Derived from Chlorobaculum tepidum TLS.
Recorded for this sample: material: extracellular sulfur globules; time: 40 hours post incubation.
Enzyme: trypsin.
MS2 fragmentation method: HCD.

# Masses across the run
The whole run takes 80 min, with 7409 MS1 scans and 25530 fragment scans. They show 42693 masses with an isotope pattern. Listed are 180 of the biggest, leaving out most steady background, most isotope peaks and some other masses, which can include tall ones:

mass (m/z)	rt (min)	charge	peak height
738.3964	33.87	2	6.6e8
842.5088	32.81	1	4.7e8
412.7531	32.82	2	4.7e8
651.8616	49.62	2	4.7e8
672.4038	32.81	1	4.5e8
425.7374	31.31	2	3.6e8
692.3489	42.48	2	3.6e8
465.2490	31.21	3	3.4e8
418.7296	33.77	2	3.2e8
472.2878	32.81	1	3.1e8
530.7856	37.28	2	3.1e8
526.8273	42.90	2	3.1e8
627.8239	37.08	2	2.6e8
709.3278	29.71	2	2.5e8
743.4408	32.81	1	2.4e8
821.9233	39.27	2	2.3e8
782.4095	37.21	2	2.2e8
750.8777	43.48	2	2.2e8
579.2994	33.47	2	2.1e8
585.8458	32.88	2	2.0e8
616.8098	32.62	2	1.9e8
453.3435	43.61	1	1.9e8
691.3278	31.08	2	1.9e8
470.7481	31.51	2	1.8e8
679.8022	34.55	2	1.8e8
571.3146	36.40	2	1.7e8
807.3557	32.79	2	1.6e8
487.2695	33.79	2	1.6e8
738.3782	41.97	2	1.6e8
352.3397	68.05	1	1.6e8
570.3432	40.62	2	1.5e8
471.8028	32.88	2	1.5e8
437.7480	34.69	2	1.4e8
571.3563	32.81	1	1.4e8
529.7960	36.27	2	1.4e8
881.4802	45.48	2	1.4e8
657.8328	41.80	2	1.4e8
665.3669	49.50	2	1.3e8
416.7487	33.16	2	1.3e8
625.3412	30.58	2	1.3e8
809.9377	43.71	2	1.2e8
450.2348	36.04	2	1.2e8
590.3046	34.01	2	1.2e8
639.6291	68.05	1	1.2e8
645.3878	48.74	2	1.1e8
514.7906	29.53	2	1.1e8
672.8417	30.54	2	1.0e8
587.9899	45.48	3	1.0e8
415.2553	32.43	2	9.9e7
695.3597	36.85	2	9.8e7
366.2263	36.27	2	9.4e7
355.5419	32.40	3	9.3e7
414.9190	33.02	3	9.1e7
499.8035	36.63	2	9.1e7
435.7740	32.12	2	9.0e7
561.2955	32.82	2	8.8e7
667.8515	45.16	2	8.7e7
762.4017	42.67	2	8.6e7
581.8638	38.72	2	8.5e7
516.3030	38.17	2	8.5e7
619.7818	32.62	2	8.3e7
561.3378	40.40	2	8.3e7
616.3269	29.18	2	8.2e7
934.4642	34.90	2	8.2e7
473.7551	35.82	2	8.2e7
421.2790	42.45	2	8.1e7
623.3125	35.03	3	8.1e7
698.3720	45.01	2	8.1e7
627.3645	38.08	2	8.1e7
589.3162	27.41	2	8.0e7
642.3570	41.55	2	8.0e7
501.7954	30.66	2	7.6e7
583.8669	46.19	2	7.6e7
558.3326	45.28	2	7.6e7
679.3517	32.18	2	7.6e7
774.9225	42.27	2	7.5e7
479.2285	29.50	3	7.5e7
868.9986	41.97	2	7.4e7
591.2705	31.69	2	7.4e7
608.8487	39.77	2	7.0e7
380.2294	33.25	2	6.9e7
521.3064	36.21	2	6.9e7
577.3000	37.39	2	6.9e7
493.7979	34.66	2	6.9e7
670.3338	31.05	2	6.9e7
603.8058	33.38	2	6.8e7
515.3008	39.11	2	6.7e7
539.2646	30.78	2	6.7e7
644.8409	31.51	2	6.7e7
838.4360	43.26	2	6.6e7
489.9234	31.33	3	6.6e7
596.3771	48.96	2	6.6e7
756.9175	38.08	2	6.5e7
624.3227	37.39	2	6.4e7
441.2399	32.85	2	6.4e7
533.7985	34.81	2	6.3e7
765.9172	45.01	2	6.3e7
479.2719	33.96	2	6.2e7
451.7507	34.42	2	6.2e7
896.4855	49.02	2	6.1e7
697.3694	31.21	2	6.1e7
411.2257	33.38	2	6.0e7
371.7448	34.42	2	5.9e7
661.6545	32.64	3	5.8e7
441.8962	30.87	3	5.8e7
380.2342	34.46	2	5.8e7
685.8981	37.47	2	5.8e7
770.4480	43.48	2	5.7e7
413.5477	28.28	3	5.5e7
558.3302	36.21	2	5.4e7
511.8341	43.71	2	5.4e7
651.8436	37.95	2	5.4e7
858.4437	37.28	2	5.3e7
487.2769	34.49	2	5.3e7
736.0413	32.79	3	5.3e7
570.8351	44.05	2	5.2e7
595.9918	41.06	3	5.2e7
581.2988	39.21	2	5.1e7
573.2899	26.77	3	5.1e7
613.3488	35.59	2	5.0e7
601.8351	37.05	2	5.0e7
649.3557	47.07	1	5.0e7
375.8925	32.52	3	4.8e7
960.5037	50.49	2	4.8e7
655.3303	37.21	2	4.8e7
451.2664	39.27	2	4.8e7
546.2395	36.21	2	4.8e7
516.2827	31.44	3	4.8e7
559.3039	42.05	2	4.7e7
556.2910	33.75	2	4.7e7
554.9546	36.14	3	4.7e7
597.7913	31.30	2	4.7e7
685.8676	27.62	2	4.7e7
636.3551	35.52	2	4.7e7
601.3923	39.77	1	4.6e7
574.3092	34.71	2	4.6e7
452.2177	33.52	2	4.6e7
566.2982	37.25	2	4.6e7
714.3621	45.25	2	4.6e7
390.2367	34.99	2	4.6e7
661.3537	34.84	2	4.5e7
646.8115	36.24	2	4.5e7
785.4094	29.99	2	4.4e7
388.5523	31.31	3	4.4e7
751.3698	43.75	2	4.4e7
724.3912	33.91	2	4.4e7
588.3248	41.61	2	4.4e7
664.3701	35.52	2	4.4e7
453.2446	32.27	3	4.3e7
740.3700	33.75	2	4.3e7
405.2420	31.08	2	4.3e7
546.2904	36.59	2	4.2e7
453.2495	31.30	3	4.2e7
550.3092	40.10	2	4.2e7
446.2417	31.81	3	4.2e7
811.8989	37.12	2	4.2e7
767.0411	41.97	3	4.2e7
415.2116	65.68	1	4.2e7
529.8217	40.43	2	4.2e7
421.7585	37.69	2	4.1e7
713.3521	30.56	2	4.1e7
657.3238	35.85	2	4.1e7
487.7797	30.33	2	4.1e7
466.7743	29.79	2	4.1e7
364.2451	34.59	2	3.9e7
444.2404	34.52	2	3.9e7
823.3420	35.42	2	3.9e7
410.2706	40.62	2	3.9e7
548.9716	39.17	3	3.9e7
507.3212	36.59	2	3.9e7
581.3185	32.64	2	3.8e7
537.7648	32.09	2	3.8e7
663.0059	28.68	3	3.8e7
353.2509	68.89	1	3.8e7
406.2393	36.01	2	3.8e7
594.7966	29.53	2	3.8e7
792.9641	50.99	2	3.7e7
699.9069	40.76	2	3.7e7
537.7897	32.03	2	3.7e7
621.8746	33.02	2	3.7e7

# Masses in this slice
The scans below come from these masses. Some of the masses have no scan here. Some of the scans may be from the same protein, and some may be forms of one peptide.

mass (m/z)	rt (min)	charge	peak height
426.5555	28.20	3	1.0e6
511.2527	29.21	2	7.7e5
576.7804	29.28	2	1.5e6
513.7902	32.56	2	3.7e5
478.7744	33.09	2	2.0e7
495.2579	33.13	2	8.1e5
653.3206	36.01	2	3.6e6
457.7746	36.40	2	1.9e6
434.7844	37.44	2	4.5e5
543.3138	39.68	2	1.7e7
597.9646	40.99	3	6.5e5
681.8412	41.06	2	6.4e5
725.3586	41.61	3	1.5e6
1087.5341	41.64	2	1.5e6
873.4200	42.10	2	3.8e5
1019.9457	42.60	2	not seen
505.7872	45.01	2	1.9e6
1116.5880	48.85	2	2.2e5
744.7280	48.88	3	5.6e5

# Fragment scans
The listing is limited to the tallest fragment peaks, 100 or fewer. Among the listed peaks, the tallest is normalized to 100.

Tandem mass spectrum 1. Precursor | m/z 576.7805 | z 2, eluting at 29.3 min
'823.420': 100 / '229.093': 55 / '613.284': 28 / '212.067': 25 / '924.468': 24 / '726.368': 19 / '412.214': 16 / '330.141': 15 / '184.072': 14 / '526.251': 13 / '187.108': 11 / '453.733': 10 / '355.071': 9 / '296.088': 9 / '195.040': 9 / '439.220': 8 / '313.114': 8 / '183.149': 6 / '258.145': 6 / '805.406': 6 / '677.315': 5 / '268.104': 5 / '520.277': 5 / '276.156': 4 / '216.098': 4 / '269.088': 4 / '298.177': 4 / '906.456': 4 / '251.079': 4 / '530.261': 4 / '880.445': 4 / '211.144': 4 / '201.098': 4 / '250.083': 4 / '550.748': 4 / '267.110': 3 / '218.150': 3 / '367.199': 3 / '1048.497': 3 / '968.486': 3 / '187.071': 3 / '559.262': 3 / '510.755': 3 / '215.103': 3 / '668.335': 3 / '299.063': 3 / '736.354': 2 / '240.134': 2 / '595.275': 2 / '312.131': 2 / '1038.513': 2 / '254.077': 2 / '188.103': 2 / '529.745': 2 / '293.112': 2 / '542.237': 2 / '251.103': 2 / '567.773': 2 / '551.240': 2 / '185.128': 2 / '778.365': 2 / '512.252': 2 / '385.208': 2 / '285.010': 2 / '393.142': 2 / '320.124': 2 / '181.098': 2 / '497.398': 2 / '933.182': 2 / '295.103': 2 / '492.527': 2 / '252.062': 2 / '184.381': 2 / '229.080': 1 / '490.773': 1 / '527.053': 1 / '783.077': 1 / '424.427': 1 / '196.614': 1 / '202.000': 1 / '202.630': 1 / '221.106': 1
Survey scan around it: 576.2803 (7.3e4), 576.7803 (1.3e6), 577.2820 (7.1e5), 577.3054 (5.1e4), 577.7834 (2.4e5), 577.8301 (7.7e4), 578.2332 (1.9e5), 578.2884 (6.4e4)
Top candidate: NNTPLSSYEK
ID confidence: very strong
Alternative assignments: nothing close
From: Geranylgeranyl diphosphate reductase (bchP, Q8KAB0)
Matched peaks: 823.420 (y7), 229.093 (b2), 613.284 (y5), 212.067 (b2-NH3), 924.468 (y8), 726.368 (y6), 412.214 (y7²⁺), 330.141 (b3), 526.251 (y4), 453.733 (y8-H2O²⁺), 439.220 (y3), 313.114 (b3-NH3), 183.149 (int. PL-CO), 258.145 (y2-H2O), 805.406 (y7-H2O), 677.315 (int. PLSSYE), 276.156 (y2), 216.098 (int. NT), 298.177 (int. PLS), 906.456 (y8-H2O), 211.144 (int. PL), 201.098 (a2), 510.755 (y9-H2O²⁺), 595.275 (y5-H2O), 312.131 (b3-H2O), 1038.513 (y9), 188.103 (int. NT-CO), 293.112 (int. YE), 251.103 (int. SY), 567.773 (p-H2O²⁺), 385.208 (int. PLSS)

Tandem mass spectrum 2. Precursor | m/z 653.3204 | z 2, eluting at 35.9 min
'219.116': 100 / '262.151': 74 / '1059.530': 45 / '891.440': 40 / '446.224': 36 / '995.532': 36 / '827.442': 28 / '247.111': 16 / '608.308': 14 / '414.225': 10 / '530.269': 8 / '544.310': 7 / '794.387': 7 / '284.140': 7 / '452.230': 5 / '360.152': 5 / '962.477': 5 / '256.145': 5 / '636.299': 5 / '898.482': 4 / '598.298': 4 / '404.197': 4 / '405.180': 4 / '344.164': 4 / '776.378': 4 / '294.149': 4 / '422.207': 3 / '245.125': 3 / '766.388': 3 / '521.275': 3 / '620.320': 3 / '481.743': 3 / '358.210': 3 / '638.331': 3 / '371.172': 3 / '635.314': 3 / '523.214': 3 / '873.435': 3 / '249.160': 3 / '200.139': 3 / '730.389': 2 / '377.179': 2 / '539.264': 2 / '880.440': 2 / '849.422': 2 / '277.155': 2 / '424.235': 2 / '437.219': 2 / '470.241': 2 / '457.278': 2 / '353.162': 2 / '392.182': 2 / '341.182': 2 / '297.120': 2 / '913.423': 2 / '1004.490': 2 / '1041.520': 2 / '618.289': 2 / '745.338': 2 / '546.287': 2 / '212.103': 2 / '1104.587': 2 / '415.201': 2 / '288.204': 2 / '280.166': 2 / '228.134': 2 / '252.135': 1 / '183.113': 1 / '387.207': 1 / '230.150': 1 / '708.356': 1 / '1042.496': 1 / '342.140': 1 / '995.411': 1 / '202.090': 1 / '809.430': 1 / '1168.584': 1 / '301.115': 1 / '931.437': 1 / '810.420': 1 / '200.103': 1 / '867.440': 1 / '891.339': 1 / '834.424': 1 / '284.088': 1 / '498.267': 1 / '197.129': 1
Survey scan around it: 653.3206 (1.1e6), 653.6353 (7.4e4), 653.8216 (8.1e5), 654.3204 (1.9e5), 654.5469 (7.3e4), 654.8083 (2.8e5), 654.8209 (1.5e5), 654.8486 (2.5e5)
Top candidate: M[Oxidation]VPAPWSVQM[Oxidation]K
ID confidence: very strong
Alternative assignments: nothing close
From: Geranylgeranyl diphosphate reductase (bchP, Q8KAB0)
Matched peaks: 219.116 (a2), 1059.530 (y9), 891.440 (y7), 446.224 (y7²⁺), 995.532 (y9-CH4SO), 827.442 (y7-CH4SO), 247.111 (b2), 608.308 (y5), 414.225 (y7-CH4SO²⁺), 530.269 (y9²⁺), 544.310 (y5-CH4SO), 794.387 (y6), 284.140 (int. PW), 452.230 (int. PAPW), 962.477 (y8), 256.145 (int. PW-CO), 898.482 (y8-CH4SO), 598.298 (int. PWSVQ), 404.197 (y3-H2O), 405.180 (y3-NH3), 344.164 (b3), 776.378 (y6-H2O), 294.149 (y2), 422.207 (y3), 521.275 (y4), 481.743 (y8²⁺), 358.210 (y3-CH4SO), 638.331 (int. PAPWSV), 371.172 (int. PWS), 873.435 (y7-H2O), 200.139 (int. VQ-CO), 730.389 (y6-CH4SO), 539.264 (int. PAPWS), 437.219 (y7-H2O²⁺), 470.241 (int. PWSV), 457.278 (y4-CH4SO), 353.162 (int. PWS-H2O), 1041.520 (y9-H2O), 745.338 (int. PWSVQM[Oxidation]), 415.201 (b4), 280.166 (b3-CH4SO), 228.134 (int. VQ), 183.113 (b2-CH4SO), 387.207 (a4), 230.150 (y2-CH4SO), 1042.496 (y9-NH3), 498.267 (y9-CH4SO²⁺), 197.129 (int. VP)

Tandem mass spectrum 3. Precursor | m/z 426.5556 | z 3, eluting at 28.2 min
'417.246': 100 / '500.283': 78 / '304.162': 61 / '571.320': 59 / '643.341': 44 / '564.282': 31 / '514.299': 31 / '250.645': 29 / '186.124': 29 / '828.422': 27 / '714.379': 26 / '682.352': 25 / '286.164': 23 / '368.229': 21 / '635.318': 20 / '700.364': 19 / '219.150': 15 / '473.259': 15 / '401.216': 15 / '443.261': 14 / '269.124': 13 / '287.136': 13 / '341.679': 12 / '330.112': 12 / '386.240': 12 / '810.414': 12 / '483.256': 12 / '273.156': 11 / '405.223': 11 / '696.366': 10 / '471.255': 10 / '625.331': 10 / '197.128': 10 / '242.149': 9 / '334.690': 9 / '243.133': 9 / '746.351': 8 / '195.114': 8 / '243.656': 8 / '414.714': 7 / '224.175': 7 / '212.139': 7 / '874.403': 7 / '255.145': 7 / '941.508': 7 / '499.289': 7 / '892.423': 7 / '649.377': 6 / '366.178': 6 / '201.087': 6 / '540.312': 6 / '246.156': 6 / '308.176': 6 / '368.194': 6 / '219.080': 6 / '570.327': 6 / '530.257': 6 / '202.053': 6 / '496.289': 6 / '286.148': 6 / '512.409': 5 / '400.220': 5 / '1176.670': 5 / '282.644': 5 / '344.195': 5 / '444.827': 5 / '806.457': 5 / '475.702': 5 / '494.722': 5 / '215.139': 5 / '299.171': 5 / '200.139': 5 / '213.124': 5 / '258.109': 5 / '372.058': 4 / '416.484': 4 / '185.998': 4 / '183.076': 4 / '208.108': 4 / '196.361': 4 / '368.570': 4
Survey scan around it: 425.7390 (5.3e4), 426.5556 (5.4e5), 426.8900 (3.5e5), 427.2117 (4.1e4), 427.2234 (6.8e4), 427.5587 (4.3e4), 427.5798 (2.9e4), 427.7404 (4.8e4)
Top candidate: SGKLGAEAM[Oxidation]IER
ID confidence: very strong
Alternative assignments: nothing close
From: Geranylgeranyl diphosphate reductase (bchP, Q8KAB0)
Matched peaks: 417.246 (y3), 500.283 (y4-CH4SO), 304.162 (y2), 571.320 (y5-CH4SO), 643.341 (b7), 564.282 (y4), 514.299 (b6), 250.645 (y4-CH4SO²⁺), 186.124 (int. GK), 828.422 (y8-CH4SO), 714.379 (b8), 368.229 (b4-H2O), 635.318 (y5), 700.364 (y6-CH4SO), 443.261 (b5), 287.136 (y2-NH3), 386.240 (b4), 273.156 (b3), 405.223 (p-CH4SO³⁺), 696.366 (b8-H2O), 625.331 (b7-H2O), 242.149 (int. LGA), 243.133 (int. IE), 746.351 (y6-H2O), 874.403 (y8-H2O), 255.145 (b3-H2O), 941.508 (y9-CH4SO), 892.423 (y8), 201.087 (int. AE), 219.080 (int. AM[Oxidation]), 496.289 (b6-H2O), 286.148 (y2-H2O), 400.220 (y3-NH3), 282.644 (y4²⁺), 215.139 (int. IE-CO), 258.109 (int. GAE), 183.076 (int. AE-H2O)

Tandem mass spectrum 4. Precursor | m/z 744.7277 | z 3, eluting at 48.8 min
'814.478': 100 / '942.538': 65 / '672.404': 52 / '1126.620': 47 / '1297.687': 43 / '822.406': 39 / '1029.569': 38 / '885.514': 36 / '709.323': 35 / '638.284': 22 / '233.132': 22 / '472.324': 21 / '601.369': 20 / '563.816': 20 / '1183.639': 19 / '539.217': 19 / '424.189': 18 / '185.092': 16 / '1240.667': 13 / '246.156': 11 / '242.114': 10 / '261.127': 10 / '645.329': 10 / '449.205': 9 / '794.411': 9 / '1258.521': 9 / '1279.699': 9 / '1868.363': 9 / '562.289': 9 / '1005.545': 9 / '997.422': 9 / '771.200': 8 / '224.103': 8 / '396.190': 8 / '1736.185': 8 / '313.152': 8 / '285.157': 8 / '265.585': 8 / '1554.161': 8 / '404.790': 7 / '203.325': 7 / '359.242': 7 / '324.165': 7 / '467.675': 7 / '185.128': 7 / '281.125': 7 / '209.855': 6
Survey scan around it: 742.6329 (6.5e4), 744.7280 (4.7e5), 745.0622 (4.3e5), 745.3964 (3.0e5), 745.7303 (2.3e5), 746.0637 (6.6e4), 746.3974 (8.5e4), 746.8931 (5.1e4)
Top candidate: M[Oxidation]LYDVAIIGGGPSGAAAAEILAR
ID confidence: very strong
Alternative assignments: nothing close
From: Geranylgeranyl diphosphate reductase (bchP, Q8KAB0)
Matched peaks: 814.478 (y8), 942.538 (y10), 672.404 (y6), 1126.620 (y12), 1297.687 (y15), 822.406 (b7), 1029.569 (y11), 885.514 (y9), 709.323 (b6), 638.284 (b5), 233.132 (a2), 472.324 (y4), 601.369 (y5), 563.816 (y12²⁺), 1183.639 (y13), 539.217 (b4), 424.189 (b3), 185.092 (int. PS), 1240.667 (y14), 246.156 (y2), 242.114 (int. GPS), 261.127 (b2), 449.205 (int. YDVA), 794.411 (a7), 224.103 (int. GPS-H2O), 313.152 (int. PSGA), 285.157 (int. IGGG), 359.242 (y3), 185.128 (int. AI)

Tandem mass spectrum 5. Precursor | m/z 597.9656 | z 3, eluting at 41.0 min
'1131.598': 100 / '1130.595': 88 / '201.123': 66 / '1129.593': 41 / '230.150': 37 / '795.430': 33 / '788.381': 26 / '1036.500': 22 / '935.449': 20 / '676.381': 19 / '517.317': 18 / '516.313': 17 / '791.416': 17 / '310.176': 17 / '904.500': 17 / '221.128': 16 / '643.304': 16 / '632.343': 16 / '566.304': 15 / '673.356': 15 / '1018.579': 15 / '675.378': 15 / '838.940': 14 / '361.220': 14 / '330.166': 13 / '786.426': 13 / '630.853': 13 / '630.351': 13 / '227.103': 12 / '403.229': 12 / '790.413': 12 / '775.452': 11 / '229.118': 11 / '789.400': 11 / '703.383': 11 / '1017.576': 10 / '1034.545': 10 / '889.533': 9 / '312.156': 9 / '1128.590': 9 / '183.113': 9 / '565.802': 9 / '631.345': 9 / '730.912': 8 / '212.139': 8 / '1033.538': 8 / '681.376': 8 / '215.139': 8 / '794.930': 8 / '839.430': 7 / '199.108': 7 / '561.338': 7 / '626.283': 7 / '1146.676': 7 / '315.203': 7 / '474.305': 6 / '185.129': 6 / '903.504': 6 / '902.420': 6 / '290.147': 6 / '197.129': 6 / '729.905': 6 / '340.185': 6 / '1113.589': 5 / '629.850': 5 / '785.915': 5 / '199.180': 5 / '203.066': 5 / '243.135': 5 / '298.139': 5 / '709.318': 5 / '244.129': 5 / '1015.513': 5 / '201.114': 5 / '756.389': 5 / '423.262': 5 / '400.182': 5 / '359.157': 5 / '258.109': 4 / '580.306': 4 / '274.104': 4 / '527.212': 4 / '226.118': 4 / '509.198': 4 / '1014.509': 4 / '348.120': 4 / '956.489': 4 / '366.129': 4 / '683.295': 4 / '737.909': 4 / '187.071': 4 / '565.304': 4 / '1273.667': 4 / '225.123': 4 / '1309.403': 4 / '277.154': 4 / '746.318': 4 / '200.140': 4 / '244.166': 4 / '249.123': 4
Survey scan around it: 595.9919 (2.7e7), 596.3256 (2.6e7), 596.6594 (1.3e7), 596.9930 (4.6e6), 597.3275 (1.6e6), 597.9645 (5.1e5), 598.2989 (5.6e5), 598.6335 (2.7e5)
Top candidate: DKDVQGITFDSYLYK
ID confidence: very strong
Alternative assignments: nothing close
From: Geranylgeranyl diphosphate reductase (bchP, Q8KAB0)
Matched peaks: 788.381 (y6), 1036.500 (y8), 935.449 (y7), 310.176 (y2), 643.304 (b6), 673.356 (y5), 227.103 (b2-NH3), 839.430 (b8-H2O), 626.283 (b6-NH3), 244.129 (b2), 756.389 (b7), 423.262 (y3), 359.157 (b3), 226.118 (b2-H2O)

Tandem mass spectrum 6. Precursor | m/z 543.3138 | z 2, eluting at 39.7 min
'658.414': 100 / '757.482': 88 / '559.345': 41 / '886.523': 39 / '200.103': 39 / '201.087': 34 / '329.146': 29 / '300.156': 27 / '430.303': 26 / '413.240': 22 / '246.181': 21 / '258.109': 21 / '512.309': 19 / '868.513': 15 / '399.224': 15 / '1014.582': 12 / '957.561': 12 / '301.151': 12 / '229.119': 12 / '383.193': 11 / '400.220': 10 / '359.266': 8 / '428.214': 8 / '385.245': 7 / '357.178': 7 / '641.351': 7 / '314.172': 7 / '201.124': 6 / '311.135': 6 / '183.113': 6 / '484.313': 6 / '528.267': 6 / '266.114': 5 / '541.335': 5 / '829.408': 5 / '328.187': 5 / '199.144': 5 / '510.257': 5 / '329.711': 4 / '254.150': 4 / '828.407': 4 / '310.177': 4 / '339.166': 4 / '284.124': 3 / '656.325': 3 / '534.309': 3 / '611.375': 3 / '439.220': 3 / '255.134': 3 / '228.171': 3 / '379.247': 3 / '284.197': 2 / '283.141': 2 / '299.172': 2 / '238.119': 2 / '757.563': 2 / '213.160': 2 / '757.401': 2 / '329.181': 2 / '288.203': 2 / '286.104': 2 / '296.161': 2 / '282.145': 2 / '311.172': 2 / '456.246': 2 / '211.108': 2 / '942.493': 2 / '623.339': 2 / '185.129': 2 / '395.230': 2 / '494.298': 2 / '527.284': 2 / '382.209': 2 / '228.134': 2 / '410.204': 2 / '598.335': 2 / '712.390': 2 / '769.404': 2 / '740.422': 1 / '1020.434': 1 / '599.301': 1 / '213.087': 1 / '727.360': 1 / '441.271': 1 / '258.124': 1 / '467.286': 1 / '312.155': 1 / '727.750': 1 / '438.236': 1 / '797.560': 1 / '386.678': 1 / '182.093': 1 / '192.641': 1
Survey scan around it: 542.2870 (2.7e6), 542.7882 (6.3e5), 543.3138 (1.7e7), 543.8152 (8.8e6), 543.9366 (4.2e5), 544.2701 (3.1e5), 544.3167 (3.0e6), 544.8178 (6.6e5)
Top candidate: AGAEVVEALVK
ID confidence: very strong
Alternative assignments: nothing close
From: Geranylgeranyl diphosphate reductase (bchP, Q8KAB0)
Matched peaks: 658.414 (y6), 757.482 (y7), 559.345 (y5), 886.523 (y8), 200.103 (b3), 201.087 (int. AE), 329.146 (b4), 300.156 (int. AEV), 430.303 (y4), 413.240 (int. VEAL), 246.181 (y2), 258.109 (int. GAE), 868.513 (y8-H2O), 399.224 (int. AEVV), 1014.582 (y10), 957.561 (y9), 301.151 (a4), 229.119 (int. EV), 400.220 (a5), 359.266 (y3), 428.214 (b5), 357.178 (int. GAEV), 314.172 (int. EAL), 201.124 (int. EV-CO), 311.135 (b4-H2O), 541.335 (y5-H2O), 328.187 (int. EVV), 199.144 (int. VV), 329.711 (y6²⁺), 310.177 (int. EVV-H2O), 656.325 (b7), 534.309 (p-H2O²⁺), 228.171 (y2-H2O), 379.247 (y7²⁺), 284.197 (int. ALV), 213.160 (int. LV), 296.161 (int. EAL-H2O), 282.145 (int. AEV-H2O), 211.108 (int. EV-H2O), 185.129 (int. AL), 527.284 (b6), 410.204 (b5-H2O), 727.360 (b8), 182.093 (b3-H2O)

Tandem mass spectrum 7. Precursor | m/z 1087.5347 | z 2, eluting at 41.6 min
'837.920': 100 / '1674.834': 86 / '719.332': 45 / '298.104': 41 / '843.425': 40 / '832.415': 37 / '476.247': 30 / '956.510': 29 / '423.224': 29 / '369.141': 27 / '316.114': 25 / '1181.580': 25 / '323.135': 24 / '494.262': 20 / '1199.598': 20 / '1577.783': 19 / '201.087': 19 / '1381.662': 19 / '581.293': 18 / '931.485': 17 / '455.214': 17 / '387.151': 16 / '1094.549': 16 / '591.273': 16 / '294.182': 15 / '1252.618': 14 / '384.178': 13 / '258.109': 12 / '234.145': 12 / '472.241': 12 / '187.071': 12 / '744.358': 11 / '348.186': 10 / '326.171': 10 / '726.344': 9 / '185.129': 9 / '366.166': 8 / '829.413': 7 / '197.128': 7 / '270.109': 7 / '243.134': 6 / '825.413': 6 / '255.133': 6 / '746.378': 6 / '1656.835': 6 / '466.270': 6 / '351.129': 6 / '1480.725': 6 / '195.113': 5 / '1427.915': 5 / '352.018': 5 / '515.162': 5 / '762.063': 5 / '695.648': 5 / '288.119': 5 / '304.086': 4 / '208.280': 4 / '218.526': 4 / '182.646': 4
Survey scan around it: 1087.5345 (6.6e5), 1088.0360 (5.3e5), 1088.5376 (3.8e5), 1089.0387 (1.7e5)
Top candidate: EGEALPPVEASYVIGADGANSK
ID confidence: very strong
Alternative assignments: nothing close
From: Geranylgeranyl diphosphate reductase (bchP, Q8KAB0)
Matched peaks: 837.920 (y17²⁺), 1674.834 (y17), 719.332 (y8), 298.104 (b3-H2O), 832.415 (y9), 476.247 (y5), 423.224 (int. PPVE), 369.141 (b4-H2O), 316.114 (b3), 1181.580 (y12), 494.262 (int. PPVEA), 1577.783 (y16), 201.087 (int. EA), 1381.662 (y14), 581.293 (int. PPVEAS), 931.485 (y10), 387.151 (b4), 1094.549 (y11), 591.273 (y6), 294.182 (int. PPV), 1252.618 (y13), 258.109 (int. GEA), 234.145 (y2), 187.071 (b2), 348.186 (y3), 326.171 (int. PVE), 185.129 (int. AL), 829.413 (y17-NH3²⁺), 197.128 (int. PV), 1656.835 (y17-H2O), 1480.725 (y15), 195.113 (int. PP), 288.119 (a3)

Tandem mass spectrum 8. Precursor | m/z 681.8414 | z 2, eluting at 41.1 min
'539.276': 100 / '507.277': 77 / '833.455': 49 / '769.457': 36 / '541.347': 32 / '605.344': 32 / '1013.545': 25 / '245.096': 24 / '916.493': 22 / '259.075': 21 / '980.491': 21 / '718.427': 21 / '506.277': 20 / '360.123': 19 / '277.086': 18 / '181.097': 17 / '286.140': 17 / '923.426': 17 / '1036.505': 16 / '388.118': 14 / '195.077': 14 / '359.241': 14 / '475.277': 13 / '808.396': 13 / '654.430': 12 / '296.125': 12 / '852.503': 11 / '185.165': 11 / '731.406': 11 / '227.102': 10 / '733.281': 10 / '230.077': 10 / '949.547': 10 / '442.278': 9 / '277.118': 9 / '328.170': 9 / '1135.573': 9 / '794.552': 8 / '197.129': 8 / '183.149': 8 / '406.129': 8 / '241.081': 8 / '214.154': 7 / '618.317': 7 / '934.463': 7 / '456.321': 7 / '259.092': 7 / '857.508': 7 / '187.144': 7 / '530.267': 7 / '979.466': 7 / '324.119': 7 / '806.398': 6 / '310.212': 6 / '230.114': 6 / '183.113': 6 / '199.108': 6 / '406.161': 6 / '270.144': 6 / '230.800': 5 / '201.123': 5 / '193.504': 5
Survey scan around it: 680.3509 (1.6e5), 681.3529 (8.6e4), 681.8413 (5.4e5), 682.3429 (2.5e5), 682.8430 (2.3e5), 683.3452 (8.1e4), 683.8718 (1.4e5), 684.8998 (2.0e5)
Top candidate: LGDPM[Oxidation]DIVM[Oxidation]AIR
ID confidence: very strong
Alternative assignments: nothing close
From: 3-oxoacyl-(Acyl-carrier-protein) reductase, putative (CT1766, Q8KBM0)
Matched peaks: 539.276 (y9²⁺), 507.277 (y9-CH4SO²⁺), 833.455 (y7), 769.457 (y7-CH4SO), 541.347 (y5-CH4SO), 605.344 (y5), 1013.545 (y9-CH4SO), 916.493 (y8-CH4SO), 980.491 (y8), 718.427 (y6), 506.277 (y4), 360.123 (int. DPM[Oxidation]), 286.140 (b3), 359.241 (y3), 654.430 (y6-CH4SO), 442.278 (y4-CH4SO), 530.267 (y9-H2O²⁺)

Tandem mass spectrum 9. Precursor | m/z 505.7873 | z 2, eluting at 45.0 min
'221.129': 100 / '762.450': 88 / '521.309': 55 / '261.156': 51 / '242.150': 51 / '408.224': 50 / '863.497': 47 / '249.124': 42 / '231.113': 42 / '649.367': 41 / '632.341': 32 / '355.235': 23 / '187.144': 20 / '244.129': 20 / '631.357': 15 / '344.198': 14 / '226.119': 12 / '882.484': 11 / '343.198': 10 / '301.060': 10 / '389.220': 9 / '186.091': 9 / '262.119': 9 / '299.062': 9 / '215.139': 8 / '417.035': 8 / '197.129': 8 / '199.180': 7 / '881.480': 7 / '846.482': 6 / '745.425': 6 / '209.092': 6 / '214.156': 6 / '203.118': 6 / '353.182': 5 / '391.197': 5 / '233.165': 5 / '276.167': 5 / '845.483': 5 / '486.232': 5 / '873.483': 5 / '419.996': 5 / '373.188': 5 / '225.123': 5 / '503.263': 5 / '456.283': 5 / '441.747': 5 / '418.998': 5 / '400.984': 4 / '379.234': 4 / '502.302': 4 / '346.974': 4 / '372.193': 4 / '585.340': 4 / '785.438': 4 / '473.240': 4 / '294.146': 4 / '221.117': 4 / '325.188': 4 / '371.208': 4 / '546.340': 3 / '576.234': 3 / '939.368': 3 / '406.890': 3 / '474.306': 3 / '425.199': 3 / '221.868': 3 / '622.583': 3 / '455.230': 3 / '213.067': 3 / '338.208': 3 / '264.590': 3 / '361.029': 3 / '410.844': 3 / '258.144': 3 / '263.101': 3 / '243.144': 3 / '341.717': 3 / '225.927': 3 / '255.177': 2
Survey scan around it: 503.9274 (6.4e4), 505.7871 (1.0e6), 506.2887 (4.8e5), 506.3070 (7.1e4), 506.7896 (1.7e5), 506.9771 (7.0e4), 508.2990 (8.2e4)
Top candidate: FTLQLFNK
ID confidence: very strong
Alternative assignments: nothing close
From: Geranylgeranyl diphosphate reductase (bchP, Q8KAB0)
Matched peaks: 221.129 (a2), 762.450 (y6), 521.309 (y4), 261.156 (y2), 242.150 (int. LQ), 408.224 (y3), 863.497 (y7), 249.124 (b2), 231.113 (b2-H2O), 649.367 (y5), 632.341 (y5-NH3), 355.235 (int. LQL), 187.144 (int. TL-CO), 244.129 (y2-NH3), 344.198 (b3-H2O), 343.198 (int. TLQ), 389.220 (int. QLF), 262.119 (int. FN), 215.139 (int. TL), 197.129 (int. TL-H2O), 745.425 (y6-NH3), 214.156 (int. LQ-CO), 391.197 (y3-NH3), 845.483 (y7-H2O), 503.263 (int. QLFN), 456.283 (int. TLQL), 502.302 (int. LQLF), 585.340 (b5-H2O), 473.240 (b4-NH3), 325.188 (y5²⁺), 243.144 (y2-H2O)

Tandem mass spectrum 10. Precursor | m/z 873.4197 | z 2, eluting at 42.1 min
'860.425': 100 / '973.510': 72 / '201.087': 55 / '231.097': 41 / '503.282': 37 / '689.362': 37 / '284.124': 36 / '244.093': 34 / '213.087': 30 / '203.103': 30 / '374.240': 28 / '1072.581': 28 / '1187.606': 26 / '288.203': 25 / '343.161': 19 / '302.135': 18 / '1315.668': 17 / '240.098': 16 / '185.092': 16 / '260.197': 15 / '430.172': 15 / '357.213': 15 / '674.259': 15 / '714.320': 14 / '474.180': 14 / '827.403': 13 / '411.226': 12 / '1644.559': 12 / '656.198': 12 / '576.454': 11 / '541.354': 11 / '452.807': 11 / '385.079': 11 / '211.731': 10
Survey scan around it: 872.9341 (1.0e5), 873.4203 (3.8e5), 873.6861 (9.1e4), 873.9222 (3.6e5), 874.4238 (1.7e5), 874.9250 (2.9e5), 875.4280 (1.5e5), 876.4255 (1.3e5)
Top candidate: AETEQDVLGNWENLK
ID confidence: very strong
Alternative assignments: nothing close
From: Nucleoside triphosphate pyrophosphohydrolase (mazG, Q8KAR9)
Matched peaks: 860.425 (y7), 973.510 (y8), 201.087 (b2), 231.097 (int. ET), 503.282 (y4), 689.362 (y5), 284.124 (b3-H2O), 244.093 (int. QD), 213.087 (int. ET-H2O), 203.103 (int. ET-CO), 374.240 (y3), 1072.581 (y9), 1187.606 (y10), 343.161 (int. QDV), 302.135 (b3), 1315.668 (y11), 260.197 (y2), 430.172 (int. NWE), 357.213 (y3-NH3), 674.259 (b6), 474.180 (int. TEQD)

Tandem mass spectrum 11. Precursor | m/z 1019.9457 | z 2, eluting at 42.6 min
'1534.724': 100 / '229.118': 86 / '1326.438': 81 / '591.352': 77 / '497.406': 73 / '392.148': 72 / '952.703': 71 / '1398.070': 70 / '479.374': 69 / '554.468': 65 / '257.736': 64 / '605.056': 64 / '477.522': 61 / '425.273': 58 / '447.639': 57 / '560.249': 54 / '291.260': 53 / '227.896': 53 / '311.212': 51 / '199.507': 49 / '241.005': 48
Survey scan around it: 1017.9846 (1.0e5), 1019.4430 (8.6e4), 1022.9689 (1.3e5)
Top candidate: not identified

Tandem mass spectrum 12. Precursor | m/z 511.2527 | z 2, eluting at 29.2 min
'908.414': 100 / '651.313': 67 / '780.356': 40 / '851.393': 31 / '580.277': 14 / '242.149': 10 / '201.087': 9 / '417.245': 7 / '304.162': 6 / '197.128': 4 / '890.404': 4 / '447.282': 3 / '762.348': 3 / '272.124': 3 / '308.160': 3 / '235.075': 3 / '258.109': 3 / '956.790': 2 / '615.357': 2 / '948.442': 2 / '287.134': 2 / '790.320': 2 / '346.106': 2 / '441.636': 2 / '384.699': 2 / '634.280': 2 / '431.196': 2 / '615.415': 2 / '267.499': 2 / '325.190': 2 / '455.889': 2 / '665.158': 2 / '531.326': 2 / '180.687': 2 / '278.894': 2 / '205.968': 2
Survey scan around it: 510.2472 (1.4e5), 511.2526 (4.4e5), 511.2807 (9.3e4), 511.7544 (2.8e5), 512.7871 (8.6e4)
Top candidate: LGAEAM[Dioxidation]IER
ID confidence: strong
Alternative assignments: nothing close
From: Geranylgeranyl diphosphate reductase (bchP, Q8KAB0)
Matched peaks: 908.414 (y8), 651.313 (y5), 780.356 (y6), 851.393 (y7), 580.277 (y4), 242.149 (b3), 201.087 (int. AE), 417.245 (y3), 304.162 (y2), 890.404 (y8-H2O), 762.348 (y6-H2O), 272.124 (int. AEA), 235.075 (int. AM[Dioxidation]), 258.109 (int. GAE), 287.134 (y2-NH3), 634.280 (y5-NH3)

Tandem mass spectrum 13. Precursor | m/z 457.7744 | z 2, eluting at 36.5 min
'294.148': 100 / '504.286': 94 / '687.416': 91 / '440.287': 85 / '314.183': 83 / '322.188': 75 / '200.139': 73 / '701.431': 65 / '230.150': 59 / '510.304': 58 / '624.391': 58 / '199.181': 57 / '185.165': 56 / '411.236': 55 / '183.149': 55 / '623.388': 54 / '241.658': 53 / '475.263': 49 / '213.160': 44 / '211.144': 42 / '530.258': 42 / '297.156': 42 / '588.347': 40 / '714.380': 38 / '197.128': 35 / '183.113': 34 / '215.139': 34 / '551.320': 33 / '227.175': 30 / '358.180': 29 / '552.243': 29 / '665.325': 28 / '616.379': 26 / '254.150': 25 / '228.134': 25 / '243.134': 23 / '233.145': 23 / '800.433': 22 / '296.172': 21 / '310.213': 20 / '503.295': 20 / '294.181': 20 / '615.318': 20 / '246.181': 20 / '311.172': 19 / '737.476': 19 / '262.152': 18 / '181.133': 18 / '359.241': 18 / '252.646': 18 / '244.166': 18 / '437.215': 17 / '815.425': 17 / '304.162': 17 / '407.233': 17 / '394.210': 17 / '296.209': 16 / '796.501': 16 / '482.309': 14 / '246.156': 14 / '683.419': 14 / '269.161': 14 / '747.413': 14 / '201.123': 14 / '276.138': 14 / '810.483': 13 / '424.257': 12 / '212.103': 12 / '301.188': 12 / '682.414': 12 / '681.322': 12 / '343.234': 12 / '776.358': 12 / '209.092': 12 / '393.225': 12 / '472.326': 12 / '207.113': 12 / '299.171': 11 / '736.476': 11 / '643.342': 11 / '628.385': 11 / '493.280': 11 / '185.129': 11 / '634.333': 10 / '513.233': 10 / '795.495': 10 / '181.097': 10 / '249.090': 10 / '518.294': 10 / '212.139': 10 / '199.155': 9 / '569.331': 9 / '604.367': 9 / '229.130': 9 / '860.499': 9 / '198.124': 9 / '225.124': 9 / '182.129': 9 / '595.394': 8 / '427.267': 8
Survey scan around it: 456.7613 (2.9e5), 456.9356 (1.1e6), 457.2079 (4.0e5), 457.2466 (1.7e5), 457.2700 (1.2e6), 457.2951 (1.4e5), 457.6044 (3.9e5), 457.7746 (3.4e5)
Top candidate: NIALLQSR
ID confidence: strong
Alternative assignments: nothing close
From: Chemotaxis methyl-accepting receptor HlyB-like 4HB MCP domain-containing protein (CT1401, Q8KCL4)
Matched peaks: 687.416 (y6), 200.139 (a2), 616.379 (y5), 228.134 (b2), 503.295 (y4), 262.152 (y2), 299.171 (b3)
Likely interfering peptide: KANPVLLEPIM[Oxidation]K, 3+, precursor 456.94. Ions: 294.148 (y2), 314.183 (b3), 407.233 (y3), 411.236 (b4), 504.286 (y4), 510.304 (b5), 623.388 (b6), 736.476 (b7)

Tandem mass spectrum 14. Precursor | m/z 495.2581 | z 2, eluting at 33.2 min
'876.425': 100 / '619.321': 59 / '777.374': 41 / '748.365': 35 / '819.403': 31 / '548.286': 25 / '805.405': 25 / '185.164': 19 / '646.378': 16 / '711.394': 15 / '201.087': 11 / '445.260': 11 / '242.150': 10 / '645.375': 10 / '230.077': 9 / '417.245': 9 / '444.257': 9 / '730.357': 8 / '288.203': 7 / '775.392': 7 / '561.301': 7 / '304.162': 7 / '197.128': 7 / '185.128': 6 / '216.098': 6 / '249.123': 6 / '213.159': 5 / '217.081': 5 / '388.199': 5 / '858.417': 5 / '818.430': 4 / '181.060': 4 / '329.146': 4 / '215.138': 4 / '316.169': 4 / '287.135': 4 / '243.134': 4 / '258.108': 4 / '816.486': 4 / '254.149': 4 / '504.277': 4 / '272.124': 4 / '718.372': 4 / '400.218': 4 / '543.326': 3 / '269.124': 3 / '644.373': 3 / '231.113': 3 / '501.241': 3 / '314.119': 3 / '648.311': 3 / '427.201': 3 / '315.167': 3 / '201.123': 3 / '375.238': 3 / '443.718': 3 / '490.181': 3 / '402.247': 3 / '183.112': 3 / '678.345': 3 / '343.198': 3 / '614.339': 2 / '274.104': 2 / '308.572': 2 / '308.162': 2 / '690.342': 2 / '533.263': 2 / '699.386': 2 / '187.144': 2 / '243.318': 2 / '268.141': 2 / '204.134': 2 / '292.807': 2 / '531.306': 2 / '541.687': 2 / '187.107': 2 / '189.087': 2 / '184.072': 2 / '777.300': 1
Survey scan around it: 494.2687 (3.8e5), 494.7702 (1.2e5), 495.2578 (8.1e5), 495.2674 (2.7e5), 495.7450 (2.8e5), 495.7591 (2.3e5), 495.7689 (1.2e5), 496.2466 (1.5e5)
Against scan 12, this peptide measures about 31.99 Da lighter. Shared peaks include that scan's b3, y2 and y3. Moved by the same mass: that scan's y4 to 548.286, y5 to 619.321, y6 to 748.365, y7 to 819.403, y8 to 876.425.
Top candidate: LGAEAMIER
ID confidence: very strong
Alternative assignments: nothing close
From: Geranylgeranyl diphosphate reductase (bchP, Q8KAB0)
Matched peaks: 876.425 (y8), 619.321 (y5), 748.365 (y6), 819.403 (y7), 548.286 (y4), 201.087 (int. AE), 242.150 (b3), 417.245 (y3), 730.357 (y6-H2O), 304.162 (y2), 858.417 (y8-H2O), 329.146 (int. GAEA), 215.138 (int. IE-CO), 316.169 (int. AMI), 287.135 (y2-NH3), 243.134 (int. IE), 258.108 (int. GAE), 272.124 (int. AEA), 400.218 (y3-NH3)
Likely interfering peptide: ALSVDEISR, 2+, precursor 495.27. Ions: 185.128 (b2), 375.238 (y3), 504.277 (y4), 718.372 (y6), 805.405 (y7)

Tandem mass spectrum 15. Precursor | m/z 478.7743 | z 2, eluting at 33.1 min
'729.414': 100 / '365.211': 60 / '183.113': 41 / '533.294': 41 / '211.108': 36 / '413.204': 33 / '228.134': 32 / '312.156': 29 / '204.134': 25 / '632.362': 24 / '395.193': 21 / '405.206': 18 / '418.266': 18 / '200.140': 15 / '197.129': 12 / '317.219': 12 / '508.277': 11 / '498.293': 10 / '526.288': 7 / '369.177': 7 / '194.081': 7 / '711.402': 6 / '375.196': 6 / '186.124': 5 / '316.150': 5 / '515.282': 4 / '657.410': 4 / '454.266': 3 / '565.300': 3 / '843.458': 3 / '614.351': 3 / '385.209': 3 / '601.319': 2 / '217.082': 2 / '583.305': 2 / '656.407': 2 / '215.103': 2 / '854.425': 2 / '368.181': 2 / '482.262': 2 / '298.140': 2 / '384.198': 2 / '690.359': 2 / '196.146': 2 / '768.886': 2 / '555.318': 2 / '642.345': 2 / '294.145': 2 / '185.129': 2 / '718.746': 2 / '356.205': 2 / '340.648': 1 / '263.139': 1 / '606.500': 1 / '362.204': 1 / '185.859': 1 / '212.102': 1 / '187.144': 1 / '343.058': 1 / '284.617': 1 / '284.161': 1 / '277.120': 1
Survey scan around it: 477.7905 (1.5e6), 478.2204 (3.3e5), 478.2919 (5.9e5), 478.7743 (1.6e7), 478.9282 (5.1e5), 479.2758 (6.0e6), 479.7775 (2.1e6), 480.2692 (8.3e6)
Top candidate: LNPVDTIGK
ID confidence: very strong
Alternative assignments: nothing close
From: Chlorosome protein J (csmJ, O68983)
Matched peaks: 729.414 (y7), 365.211 (y7²⁺), 533.294 (y5), 211.108 (b2-NH3), 413.204 (int. PVDT), 228.134 (b2), 312.156 (int. PVD), 204.134 (y2), 632.362 (y6), 418.266 (y4), 200.140 (a2), 197.129 (int. PV), 317.219 (y3), 526.288 (int. PVDTI), 711.402 (y7-H2O), 186.124 (y2-H2O), 316.150 (int. VDT), 515.282 (y5-H2O), 843.458 (y8), 614.351 (y6-H2O), 217.082 (int. DT), 583.305 (int. PVDTIG), 215.103 (int. VD), 298.140 (int. VDT-H2O), 356.205 (y7-H2O²⁺), 212.102 (int. NP)

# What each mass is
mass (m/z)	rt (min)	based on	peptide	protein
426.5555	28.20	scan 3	SGKLGAEAM[Oxidation]IER	bchP
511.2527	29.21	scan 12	LGAEAM[Dioxidation]IER	bchP
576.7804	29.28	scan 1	NNTPLSSYEK	bchP
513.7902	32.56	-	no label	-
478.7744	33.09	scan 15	LNPVDTIGK	csmJ
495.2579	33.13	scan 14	LGAEAMIER	bchP
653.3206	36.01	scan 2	M[Oxidation]VPAPWSVQM[Oxidation]K	bchP
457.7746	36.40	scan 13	NIALLQSR	Chemotaxis methyl-accepting receptor HlyB-like 4HB MCP domain-containing protein (Q8KCL4)
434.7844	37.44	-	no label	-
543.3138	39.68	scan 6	AGAEVVEALVK	bchP
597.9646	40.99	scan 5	DKDVQGITFDSYLYK	bchP
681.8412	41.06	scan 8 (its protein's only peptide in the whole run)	LGDPM[Oxidation]DIVM[Oxidation]AIR	3-oxoacyl-(Acyl-carrier-protein) reductase, putative (Q8KBM0) (rests on one peptide)
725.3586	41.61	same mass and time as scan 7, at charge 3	EGEALPPVEASYVIGADGANSK	bchP
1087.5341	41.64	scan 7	EGEALPPVEASYVIGADGANSK	bchP
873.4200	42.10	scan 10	AETEQDVLGNWENLK	mazG
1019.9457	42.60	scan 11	no label	-
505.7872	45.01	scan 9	FTLQLFNK	bchP
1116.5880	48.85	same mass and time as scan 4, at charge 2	M[Oxidation]LYDVAIIGGGPSGAAAAEILAR	bchP
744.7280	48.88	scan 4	M[Oxidation]LYDVAIIGGGPSGAAAAEILAR	bchP

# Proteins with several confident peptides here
- Scans 1, 2, 3, 4, 5, 6, 7, 9, 12 and 14: 9 peptides of Geranylgeranyl diphosphate reductase (bchP, Q8KAB0). These scans cover residues 1-23, 105-115, 124-153, 285-296, 299-308, 344-358 and 360-370 of its 383 residues.